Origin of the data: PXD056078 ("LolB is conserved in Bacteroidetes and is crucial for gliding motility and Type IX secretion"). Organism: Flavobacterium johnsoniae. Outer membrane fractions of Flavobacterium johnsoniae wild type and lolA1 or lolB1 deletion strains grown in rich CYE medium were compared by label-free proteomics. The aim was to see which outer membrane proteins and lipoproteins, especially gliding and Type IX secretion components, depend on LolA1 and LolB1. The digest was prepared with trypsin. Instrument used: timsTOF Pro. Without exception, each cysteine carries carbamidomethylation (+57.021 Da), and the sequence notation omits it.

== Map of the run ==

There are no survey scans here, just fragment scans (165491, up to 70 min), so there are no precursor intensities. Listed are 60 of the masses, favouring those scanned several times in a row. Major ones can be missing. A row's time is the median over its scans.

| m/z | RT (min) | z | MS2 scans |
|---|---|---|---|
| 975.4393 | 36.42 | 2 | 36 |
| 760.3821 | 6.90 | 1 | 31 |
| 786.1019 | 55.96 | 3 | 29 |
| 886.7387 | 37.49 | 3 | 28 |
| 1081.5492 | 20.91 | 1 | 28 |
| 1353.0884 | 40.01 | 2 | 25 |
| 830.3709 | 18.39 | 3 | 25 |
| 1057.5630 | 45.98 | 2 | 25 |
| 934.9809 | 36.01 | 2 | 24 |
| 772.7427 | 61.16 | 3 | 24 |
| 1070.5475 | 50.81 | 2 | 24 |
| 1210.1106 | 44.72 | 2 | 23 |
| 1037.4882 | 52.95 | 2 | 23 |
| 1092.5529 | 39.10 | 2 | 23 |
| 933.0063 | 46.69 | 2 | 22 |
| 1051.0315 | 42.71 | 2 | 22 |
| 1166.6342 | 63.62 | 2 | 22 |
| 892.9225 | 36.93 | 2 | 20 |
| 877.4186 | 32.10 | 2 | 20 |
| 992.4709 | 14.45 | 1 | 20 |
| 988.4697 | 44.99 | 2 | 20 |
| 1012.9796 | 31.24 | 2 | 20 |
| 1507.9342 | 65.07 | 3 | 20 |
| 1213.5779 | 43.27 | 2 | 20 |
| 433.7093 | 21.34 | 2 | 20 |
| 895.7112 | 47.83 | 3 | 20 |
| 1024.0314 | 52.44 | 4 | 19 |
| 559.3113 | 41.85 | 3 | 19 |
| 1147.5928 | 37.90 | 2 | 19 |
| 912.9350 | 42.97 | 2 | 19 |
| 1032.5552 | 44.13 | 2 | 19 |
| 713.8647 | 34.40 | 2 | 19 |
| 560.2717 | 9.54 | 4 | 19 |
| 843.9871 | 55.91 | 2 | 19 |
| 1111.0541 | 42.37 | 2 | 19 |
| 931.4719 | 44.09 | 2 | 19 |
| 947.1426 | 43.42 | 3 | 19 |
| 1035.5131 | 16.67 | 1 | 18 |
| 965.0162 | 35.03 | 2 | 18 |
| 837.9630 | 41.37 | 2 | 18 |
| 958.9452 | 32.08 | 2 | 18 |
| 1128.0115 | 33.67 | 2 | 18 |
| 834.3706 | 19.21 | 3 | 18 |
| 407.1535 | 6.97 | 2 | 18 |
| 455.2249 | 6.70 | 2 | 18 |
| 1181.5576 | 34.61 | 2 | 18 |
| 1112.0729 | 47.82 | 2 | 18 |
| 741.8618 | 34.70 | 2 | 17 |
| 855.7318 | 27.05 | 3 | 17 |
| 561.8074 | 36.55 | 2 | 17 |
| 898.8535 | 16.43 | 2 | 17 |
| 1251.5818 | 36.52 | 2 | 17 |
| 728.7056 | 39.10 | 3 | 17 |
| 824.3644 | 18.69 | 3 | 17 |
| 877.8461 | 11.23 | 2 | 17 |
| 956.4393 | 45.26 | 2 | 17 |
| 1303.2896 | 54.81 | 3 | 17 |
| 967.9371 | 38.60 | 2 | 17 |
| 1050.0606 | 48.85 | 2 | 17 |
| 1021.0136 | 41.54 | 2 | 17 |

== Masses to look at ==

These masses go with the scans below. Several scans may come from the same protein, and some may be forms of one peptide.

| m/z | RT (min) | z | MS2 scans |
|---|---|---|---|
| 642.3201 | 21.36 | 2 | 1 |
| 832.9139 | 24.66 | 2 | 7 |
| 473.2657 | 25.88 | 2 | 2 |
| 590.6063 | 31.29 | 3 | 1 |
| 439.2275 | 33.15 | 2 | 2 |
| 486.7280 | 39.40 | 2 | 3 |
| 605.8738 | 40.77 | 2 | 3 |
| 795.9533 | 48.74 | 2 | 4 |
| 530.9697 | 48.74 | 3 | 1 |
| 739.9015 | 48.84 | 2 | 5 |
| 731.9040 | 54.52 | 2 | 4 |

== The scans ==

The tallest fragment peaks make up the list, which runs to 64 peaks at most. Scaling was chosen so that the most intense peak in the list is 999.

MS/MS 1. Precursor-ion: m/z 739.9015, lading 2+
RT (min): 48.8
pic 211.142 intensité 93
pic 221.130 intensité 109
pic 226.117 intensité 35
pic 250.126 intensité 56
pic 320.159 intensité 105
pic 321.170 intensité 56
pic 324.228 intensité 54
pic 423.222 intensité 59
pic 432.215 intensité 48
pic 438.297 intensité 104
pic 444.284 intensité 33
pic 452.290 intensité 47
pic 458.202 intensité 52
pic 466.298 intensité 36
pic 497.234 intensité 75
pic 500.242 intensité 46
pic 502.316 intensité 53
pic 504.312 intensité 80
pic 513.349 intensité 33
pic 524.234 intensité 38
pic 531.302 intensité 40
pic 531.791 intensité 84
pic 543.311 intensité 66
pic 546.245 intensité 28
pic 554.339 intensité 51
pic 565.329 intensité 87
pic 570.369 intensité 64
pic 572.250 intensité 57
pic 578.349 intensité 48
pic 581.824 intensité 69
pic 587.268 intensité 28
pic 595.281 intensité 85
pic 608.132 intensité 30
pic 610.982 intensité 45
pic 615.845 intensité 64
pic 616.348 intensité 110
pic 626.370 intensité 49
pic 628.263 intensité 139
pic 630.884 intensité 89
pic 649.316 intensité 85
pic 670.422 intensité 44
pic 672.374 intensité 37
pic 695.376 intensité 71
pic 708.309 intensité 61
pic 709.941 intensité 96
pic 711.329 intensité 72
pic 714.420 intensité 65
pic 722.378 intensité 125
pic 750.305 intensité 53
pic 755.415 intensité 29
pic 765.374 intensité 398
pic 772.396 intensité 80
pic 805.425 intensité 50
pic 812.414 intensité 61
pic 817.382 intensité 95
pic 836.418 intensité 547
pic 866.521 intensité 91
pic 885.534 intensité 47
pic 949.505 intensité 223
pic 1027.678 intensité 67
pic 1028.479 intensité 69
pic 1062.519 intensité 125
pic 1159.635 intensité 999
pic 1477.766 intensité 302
Candidates, best first:
1. TFAPIIAGIVSM(ox)DK - 99%
From: Membrane-associated protein (SAMN05444388_101489, A0A1M5GND9)
Annotation: [(595.281, "y5"), (765.374, "y7"), (836.418, "y8"), (949.505, "y9"), (531.791, "y10 2+"), (1159.635, "y11"), (615.845, "y12 2+"), (320.159, "b3"), (714.420, "b7"), (866.521, "b9-H2O"), (221.130, "a2"), (211.142, "int PI"), (324.228, "int PII"), (452.290, "int PIIAG")]

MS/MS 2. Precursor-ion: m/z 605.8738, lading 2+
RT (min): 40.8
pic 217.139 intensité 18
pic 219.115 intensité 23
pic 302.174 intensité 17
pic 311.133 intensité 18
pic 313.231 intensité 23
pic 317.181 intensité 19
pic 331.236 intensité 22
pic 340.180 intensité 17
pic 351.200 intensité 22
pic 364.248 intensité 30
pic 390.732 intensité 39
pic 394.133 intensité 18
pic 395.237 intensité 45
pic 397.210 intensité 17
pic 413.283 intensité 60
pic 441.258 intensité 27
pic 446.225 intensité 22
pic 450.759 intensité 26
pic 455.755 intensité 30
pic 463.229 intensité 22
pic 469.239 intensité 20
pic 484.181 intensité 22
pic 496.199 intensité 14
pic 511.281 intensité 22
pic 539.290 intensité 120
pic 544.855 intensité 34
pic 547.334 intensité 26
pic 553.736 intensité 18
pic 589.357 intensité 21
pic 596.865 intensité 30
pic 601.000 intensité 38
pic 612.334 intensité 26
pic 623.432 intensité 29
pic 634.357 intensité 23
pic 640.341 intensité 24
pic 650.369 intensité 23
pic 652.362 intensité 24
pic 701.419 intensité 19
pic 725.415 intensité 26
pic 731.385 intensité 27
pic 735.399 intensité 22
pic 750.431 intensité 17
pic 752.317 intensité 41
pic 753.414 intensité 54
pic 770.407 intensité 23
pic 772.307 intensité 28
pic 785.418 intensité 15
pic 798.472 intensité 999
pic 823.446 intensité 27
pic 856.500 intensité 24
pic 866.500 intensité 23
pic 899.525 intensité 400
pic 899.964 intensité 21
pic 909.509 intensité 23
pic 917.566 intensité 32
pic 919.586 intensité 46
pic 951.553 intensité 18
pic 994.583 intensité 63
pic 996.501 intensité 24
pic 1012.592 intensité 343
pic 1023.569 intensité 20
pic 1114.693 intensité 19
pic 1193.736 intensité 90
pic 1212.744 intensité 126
Candidates, best first:
1. VVLTPLEQAIK - 99%
From: ATP-dependent 6-phosphofructokinase (pfkA, A5FB25)
Annotation: [(331.236, "y3"), (701.419, "y6"), (798.472, "y7"), (899.525, "y8"), (1012.592, "y9"), (413.283, "b4"), (951.553, "b9"), (390.732, "y7-H2O 2+"), (441.258, "y8-H2O 2+"), (994.583, "y9-H2O"), (547.334, "y10-H2O 2+"), (596.865, "prec-H2O 2+")]

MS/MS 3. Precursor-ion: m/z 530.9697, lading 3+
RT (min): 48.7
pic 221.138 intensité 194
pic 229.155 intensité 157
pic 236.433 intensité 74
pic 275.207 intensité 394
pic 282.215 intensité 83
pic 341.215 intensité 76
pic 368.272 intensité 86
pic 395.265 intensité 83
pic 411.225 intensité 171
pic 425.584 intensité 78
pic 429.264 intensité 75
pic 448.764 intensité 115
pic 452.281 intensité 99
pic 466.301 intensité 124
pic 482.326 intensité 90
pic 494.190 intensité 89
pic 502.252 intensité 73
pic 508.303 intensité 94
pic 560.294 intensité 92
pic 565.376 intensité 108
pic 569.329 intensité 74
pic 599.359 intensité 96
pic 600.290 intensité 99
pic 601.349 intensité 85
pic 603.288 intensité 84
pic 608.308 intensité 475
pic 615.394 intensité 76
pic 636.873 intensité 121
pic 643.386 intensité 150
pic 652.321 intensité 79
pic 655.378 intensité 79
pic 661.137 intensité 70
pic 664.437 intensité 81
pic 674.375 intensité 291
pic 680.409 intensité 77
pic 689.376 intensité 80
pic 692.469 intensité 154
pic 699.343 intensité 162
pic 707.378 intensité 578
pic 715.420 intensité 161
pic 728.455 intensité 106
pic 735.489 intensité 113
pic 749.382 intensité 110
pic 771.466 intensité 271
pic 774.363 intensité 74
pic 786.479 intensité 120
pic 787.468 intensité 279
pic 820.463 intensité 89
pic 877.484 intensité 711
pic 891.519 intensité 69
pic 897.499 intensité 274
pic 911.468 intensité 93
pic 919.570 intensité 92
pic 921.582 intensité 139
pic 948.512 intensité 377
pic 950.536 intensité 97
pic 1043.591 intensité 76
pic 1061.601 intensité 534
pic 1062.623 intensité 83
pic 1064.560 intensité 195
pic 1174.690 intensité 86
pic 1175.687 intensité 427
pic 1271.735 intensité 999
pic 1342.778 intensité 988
Relative to scan 1, this peptide measures about 112.10 Da heavier. Moved by the same mass: scan 1's y5 to 707.378 (y6 here), y7 to 877.484 (y8 here), y8 to 948.512 (y9 here), y9 to 1061.601 (y10 here), y11 to 1271.735 (y12 here).
Candidates, best first:
1. TFAPIIAGIVSMDKK - 99%
From: Membrane-associated protein (SAMN05444388_101489, A0A1M5GND9)
Annotation: [(275.207, "y2"), (608.308, "y5"), (707.378, "y6"), (820.463, "y7"), (877.484, "y8"), (948.512, "y9"), (1061.601, "y10"), (1174.690, "y11"), (1271.735, "y12"), (1342.778, "y13"), (643.386, "b6"), (689.376, "y6-H2O"), (1043.591, "y10-H2O"), (395.265, "int APII")]

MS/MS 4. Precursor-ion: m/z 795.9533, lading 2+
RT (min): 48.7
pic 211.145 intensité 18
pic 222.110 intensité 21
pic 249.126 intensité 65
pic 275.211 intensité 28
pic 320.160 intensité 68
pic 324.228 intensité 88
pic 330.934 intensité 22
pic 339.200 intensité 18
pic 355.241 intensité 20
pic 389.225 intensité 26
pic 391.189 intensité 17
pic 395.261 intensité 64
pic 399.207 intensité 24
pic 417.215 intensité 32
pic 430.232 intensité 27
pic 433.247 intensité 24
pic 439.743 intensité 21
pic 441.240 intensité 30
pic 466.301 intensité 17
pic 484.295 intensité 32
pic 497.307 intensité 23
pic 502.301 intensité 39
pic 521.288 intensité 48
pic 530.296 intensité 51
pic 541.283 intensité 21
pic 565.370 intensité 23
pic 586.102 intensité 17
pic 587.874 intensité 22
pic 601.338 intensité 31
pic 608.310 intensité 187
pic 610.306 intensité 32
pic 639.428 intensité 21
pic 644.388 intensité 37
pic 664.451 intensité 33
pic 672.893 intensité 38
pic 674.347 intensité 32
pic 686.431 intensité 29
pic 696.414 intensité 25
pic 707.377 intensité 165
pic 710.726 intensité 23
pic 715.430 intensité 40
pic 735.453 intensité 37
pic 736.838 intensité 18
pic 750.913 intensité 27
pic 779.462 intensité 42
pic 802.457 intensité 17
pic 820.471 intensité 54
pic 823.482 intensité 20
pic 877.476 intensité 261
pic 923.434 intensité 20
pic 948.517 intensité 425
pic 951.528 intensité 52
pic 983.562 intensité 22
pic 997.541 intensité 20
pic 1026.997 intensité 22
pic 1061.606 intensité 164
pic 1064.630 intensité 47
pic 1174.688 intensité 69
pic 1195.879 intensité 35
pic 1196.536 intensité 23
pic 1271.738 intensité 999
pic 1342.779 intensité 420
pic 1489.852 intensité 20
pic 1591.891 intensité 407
The same neutral mass as scan 3, at another charge and at about the same time. The peaks in common include that scan's y6, y7, y8, y9, y10, y11, y12 and y13.
Candidates, best first:
1. TFAPIIAGIVSMDKK - 99%
From: Membrane-associated protein (SAMN05444388_101489, A0A1M5GND9)
Annotation: [(275.211, "y2"), (608.310, "y5"), (707.377, "y6"), (820.471, "y7"), (877.476, "y8"), (948.517, "y9"), (1061.606, "y10"), (1174.688, "y11"), (1271.738, "y12"), (1342.779, "y13"), (1489.852, "y14"), (249.126, "b2"), (320.160, "b3"), (417.215, "b4"), (530.296, "b5"), (802.457, "y7-H2O"), (430.232, "y8-H2O 2+"), (399.207, "b4-H2O"), (696.414, "b7-H2O"), (502.301, "a5"), (211.145, "int PI"), (324.228, "int PII"), (565.370, "int PIIAGI")]

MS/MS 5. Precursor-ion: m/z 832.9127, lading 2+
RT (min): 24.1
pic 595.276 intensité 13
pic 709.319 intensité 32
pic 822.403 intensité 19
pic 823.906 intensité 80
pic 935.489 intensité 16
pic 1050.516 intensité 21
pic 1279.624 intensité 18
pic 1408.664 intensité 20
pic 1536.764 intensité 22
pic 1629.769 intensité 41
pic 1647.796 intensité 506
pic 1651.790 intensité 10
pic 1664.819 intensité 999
Candidates, best first:
1. FDTTLPDFLQDQPK - 60%
From: DUF1800 domain-containing protein (SAMN05444388_11139, A0A1M5TAM7), if the peptide is right
Annotation: [(1050.516, "b9"), (823.906, "prec-H2O 2+"), (1664.819, "prec")]

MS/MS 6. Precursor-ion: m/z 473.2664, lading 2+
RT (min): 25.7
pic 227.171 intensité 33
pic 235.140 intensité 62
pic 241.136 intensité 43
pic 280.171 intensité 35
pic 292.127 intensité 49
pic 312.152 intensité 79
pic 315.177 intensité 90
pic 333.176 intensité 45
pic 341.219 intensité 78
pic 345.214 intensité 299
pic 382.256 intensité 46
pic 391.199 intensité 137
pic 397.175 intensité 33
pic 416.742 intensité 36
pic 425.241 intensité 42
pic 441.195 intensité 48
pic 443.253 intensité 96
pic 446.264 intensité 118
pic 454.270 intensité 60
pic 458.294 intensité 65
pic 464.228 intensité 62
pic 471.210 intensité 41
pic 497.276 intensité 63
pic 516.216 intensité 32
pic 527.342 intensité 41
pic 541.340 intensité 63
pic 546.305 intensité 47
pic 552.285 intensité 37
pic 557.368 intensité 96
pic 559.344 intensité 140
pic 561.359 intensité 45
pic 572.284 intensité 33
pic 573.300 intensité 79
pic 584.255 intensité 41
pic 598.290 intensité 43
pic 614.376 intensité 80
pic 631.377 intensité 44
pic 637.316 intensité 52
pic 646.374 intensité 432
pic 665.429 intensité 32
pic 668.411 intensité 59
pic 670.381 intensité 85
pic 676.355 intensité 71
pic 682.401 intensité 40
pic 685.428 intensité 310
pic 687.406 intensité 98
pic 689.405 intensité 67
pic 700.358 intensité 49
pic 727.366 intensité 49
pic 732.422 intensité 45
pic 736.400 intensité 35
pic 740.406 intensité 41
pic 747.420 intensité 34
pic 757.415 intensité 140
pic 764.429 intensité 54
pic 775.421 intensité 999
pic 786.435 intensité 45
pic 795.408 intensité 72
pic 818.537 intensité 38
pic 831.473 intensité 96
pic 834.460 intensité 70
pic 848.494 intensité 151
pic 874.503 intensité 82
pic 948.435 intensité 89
Candidates, best first:
1. AVESLIEGK - 99%
From: ATP-dependent 6-phosphofructokinase (pfkA, A5FB25)
Annotation: [(333.176, "y3"), (446.264, "y4"), (559.344, "y5"), (280.171, "y5 2+"), (646.374, "y6"), (775.421, "y7"), (874.503, "y8"), (541.340, "y5-H2O"), (315.177, "y6-NH3 2+"), (757.415, "y7-H2O")]

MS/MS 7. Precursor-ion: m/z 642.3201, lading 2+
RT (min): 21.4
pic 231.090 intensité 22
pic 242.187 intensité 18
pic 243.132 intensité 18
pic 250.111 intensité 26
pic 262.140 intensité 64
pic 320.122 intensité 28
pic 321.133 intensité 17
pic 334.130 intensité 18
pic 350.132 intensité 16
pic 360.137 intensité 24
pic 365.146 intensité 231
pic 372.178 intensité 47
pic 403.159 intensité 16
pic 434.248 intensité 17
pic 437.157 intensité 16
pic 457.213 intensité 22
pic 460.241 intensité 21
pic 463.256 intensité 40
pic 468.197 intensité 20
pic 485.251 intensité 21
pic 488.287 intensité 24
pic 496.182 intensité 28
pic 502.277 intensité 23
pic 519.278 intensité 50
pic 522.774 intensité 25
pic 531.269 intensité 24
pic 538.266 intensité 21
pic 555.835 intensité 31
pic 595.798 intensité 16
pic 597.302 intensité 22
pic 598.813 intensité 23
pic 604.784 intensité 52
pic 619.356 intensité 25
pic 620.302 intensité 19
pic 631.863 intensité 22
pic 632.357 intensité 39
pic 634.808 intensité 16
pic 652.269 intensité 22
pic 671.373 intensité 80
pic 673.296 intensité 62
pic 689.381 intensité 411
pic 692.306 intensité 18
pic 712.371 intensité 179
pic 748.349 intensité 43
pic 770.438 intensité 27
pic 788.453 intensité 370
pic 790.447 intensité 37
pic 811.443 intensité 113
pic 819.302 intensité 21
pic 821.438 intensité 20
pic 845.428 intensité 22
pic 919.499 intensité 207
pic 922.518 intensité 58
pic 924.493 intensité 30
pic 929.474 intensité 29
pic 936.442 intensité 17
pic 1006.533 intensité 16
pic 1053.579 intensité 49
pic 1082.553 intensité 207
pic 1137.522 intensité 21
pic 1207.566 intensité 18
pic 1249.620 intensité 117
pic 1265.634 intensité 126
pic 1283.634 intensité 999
Candidates, best first:
1. SNYMVGLKEDK - 99%
From: ATP-dependent 6-phosphofructokinase (pfkA, A5FB25)
Annotation: [(262.140, "y2"), (519.278, "y4"), (632.357, "y5"), (689.381, "y6"), (788.453, "y7"), (919.499, "y8"), (460.241, "y8 2+"), (1082.553, "y9"), (598.813, "y10 2+"), (365.146, "b3"), (496.182, "b4"), (652.269, "b6"), (1137.522, "b10"), (671.373, "y6-H2O"), (770.438, "y7-H2O"), (1283.634, "prec"), (242.187, "int LK")]

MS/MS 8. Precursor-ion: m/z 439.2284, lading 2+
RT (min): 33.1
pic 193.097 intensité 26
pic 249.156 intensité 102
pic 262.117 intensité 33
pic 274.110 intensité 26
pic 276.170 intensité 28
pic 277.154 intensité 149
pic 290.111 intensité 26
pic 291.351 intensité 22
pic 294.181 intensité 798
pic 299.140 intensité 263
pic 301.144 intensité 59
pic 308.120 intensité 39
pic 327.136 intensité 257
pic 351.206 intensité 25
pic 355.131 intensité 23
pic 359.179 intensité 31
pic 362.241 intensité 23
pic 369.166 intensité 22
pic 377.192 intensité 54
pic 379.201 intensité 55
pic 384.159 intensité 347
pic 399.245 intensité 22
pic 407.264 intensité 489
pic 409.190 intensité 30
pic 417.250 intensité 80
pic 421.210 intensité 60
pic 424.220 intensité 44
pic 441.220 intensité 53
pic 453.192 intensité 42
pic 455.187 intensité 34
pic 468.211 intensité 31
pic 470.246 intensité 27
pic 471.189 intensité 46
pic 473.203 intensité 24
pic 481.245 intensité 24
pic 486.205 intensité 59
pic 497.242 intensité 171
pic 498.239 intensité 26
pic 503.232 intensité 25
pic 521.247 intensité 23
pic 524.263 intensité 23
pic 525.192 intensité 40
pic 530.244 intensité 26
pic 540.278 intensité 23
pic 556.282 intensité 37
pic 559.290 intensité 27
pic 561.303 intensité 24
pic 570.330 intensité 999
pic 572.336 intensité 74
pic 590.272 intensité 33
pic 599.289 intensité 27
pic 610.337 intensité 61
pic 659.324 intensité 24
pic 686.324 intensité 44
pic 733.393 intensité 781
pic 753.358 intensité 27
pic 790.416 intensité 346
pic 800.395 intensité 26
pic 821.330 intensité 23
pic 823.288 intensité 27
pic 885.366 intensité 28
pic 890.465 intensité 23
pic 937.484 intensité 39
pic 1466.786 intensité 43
Candidates, best first:
1. SGYYLFK - 99%
From: Membrane-associated protein (SAMN05444388_101489, A0A1M5GND9)
Annotation: [(294.181, "y2"), (407.264, "y3"), (570.330, "y4"), (733.393, "y5"), (790.416, "y6"), (308.120, "b3"), (471.189, "b4"), (276.170, "y2-H2O"), (277.154, "y2-NH3"), (290.111, "b3-H2O"), (299.140, "int YY-CO"), (327.136, "int YY"), (384.159, "int GYY"), (497.242, "int GYYL")]

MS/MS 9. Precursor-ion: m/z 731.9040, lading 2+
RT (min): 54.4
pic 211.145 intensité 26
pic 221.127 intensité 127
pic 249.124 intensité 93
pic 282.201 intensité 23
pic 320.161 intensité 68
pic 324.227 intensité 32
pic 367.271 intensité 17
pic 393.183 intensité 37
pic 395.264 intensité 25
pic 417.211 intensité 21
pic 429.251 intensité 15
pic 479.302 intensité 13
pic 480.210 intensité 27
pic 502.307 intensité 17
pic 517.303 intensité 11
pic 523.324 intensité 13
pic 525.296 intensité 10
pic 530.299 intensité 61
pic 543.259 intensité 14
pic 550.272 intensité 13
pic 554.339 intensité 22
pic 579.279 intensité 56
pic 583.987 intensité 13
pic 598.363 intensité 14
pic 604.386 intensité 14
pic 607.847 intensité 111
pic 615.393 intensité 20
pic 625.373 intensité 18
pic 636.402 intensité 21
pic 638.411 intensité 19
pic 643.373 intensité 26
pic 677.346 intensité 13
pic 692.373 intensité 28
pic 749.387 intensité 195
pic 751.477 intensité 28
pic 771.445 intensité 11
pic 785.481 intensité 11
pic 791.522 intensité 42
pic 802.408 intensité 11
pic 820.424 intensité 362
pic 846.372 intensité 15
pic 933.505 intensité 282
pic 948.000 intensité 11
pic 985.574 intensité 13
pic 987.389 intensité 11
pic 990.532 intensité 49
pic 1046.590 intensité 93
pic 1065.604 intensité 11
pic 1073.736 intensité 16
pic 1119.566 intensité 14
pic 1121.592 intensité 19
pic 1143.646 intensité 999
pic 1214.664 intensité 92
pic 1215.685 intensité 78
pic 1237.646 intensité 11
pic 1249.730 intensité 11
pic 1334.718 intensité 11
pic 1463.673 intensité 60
Against scan 1, the neutral mass is about 16.00 Da lighter. Recurring here: that scan's b3. Moved by the same mass: scan 1's y5 to 579.279, y7 to 749.387, y8 to 820.424, y9 to 933.505, y11 to 1143.646.
Candidates, best first:
1. TFAPIIAGIVSMDK - 99%
From: Membrane-associated protein (SAMN05444388_101489, A0A1M5GND9)
Annotation: [(393.183, "y3"), (480.210, "y4"), (579.279, "y5"), (692.373, "y6"), (749.387, "y7"), (820.424, "y8"), (933.505, "y9"), (1046.590, "y10"), (1143.646, "y11"), (1214.664, "y12"), (607.847, "y12 2+"), (249.124, "b2"), (320.161, "b3"), (417.211, "b4"), (530.299, "b5"), (643.373, "b6"), (771.445, "b8"), (802.408, "y8-H2O"), (625.373, "b6-H2O"), (221.127, "a2"), (211.145, "int PI"), (324.227, "int PII"), (395.264, "int APII"), (429.251, "int FAPI")]

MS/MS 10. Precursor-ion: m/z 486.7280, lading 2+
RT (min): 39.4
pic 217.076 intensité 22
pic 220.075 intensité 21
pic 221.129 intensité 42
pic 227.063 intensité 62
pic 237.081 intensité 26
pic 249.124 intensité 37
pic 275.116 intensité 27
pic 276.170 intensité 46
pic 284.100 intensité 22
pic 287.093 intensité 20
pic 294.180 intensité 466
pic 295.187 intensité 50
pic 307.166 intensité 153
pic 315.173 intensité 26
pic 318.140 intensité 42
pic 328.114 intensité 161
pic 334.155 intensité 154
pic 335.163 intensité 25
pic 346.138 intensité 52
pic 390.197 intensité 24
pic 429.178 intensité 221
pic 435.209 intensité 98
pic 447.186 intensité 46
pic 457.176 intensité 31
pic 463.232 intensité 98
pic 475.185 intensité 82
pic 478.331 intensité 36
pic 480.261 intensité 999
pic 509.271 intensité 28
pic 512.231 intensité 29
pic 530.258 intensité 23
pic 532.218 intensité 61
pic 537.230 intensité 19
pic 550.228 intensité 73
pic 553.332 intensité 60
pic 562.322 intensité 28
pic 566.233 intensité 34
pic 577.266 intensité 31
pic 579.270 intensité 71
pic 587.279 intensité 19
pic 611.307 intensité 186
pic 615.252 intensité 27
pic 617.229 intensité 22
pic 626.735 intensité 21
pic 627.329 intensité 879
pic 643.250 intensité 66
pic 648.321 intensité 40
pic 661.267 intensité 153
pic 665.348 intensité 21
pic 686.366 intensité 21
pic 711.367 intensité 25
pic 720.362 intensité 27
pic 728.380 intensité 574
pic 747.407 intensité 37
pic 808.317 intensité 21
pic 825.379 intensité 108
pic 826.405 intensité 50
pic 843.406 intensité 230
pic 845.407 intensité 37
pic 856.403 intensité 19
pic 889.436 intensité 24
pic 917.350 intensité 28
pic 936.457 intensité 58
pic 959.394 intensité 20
Candidates, best first:
1. EDTFWFK - 99%
From: Membrane-associated protein (SAMN05444388_101489, A0A1M5GND9)
Annotation: [(294.180, "y2"), (480.261, "y3"), (627.329, "y4"), (728.380, "y5"), (843.406, "y6"), (276.170, "y2-H2O"), (463.232, "y3-NH3"), (227.063, "b2-H2O"), (328.114, "b3-H2O"), (475.185, "b4-H2O"), (661.267, "b5-H2O"), (221.129, "int TF-CO"), (249.124, "int TF"), (334.155, "int FW"), (550.228, "int DTFW")]

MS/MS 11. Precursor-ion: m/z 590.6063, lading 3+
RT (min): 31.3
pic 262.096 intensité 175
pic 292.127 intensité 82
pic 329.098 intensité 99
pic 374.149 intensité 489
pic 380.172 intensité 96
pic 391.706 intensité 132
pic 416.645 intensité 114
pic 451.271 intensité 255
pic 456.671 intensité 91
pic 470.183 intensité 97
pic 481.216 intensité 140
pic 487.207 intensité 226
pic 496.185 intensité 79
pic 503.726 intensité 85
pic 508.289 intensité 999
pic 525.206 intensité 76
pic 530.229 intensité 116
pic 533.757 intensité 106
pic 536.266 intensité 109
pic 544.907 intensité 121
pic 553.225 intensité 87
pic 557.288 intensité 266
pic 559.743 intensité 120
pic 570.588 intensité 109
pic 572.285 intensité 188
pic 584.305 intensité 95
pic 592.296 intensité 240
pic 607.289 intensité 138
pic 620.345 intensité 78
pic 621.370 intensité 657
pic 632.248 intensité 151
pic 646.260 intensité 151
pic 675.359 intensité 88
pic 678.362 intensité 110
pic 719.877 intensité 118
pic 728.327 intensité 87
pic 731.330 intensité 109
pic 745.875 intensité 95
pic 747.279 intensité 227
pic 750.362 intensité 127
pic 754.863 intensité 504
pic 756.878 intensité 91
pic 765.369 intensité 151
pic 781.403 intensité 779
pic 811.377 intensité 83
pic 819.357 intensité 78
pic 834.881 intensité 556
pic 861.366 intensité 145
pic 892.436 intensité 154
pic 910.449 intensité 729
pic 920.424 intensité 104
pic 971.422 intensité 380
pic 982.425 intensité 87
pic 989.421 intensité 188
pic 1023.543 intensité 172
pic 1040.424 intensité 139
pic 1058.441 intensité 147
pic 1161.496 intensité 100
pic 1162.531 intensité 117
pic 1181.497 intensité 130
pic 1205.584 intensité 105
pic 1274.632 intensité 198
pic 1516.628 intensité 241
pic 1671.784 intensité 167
Candidates, best first:
1. TCAYHNIECIGIYR - 99%
From: ATP-dependent 6-phosphofructokinase (pfkA, A5FB25)
Annotation: [(451.271, "y3"), (508.289, "y4"), (621.370, "y5"), (781.403, "y6"), (910.449, "y7"), (1023.543, "y8"), (1274.632, "y10"), (754.863, "y12 2+"), (834.881, "y13 2+"), (496.185, "b4"), (747.279, "b6"), (374.149, "b6 2+"), (989.421, "b8"), (892.436, "y7-H2O"), (745.875, "y12-H2O 2+"), (971.422, "b8-H2O")]

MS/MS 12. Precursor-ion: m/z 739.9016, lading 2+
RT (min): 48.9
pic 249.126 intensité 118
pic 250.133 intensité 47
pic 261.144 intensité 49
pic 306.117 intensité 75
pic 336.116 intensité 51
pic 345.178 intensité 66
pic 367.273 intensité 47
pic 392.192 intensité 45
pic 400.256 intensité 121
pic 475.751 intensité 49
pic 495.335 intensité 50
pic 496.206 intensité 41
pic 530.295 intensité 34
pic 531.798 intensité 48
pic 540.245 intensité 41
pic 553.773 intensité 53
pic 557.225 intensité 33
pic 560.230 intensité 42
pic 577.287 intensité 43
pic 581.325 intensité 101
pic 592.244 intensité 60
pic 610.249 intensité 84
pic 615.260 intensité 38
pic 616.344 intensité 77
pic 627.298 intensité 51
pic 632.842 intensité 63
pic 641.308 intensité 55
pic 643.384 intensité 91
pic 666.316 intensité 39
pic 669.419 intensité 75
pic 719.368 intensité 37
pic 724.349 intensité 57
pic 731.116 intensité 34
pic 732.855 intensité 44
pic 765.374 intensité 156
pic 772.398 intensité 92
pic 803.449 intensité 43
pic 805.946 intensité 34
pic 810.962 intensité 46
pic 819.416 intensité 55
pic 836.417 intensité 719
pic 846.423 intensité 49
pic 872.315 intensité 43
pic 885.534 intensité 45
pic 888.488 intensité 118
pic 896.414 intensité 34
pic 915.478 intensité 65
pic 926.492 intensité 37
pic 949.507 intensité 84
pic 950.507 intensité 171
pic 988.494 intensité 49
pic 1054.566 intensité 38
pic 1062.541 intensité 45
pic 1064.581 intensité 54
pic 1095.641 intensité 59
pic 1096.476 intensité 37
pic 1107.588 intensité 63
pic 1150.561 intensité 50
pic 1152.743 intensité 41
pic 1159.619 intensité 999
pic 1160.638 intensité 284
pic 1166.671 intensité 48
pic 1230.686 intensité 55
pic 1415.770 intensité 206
The same precursor as scan 1 and at about the same time. Recurring here: scan 1's y7, y8, y9, y10 2+ and y11.
Candidates, best first:
1. TFAPIIAGIVSM(ox)DK - 99%
From: Membrane-associated protein (SAMN05444388_101489, A0A1M5GND9)
Annotation: [(496.206, "y4"), (765.374, "y7"), (836.417, "y8"), (949.507, "y9"), (531.798, "y10 2+"), (1159.619, "y11"), (1230.686, "y12"), (249.126, "b2"), (530.295, "b5"), (643.384, "b6"), (345.178, "y3-CH4SO"), (1095.641, "y11-CH4SO"), (1166.671, "y12-CH4SO")]

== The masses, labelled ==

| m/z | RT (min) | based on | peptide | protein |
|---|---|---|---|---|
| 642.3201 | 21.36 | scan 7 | SNYMVGLKEDK | pfkA |
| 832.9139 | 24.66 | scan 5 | FDTTLPDFLQDQPK (uncertain) | DUF1800 domain-containing protein (A0A1M5TAM7), if the peptide is right |
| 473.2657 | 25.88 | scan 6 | AVESLIEGK | pfkA |
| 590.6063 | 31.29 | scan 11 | TCAYHNIECIGIYR | pfkA |
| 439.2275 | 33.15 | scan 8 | SGYYLFK | Membrane-associated protein (A0A1M5GND9) |
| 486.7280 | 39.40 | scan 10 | EDTFWFK | Membrane-associated protein (A0A1M5GND9) |
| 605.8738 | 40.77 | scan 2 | VVLTPLEQAIK | pfkA |
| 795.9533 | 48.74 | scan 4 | TFAPIIAGIVSMDKK | Membrane-associated protein (A0A1M5GND9) |
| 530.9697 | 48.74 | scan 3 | TFAPIIAGIVSMDKK | Membrane-associated protein (A0A1M5GND9) |
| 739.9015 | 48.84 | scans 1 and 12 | TFAPIIAGIVSM(ox)DK | Membrane-associated protein (A0A1M5GND9) |
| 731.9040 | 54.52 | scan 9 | TFAPIIAGIVSMDK | Membrane-associated protein (A0A1M5GND9) |

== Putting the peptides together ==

- Scans 1, 3, 4, 8, 9, 10 and 12: 4 peptides of Membrane-associated protein (SAMN05444388_101489, A0A1M5GND9). These scans cover residues 101-107, 109-115 and 145-159 of its 226 residues.
- Scans 2, 6, 7 and 11: 4 peptides of ATP-dependent 6-phosphofructokinase (pfkA, A5FB25). These scans cover residues 30-43 and 280-310 of its 328 residues.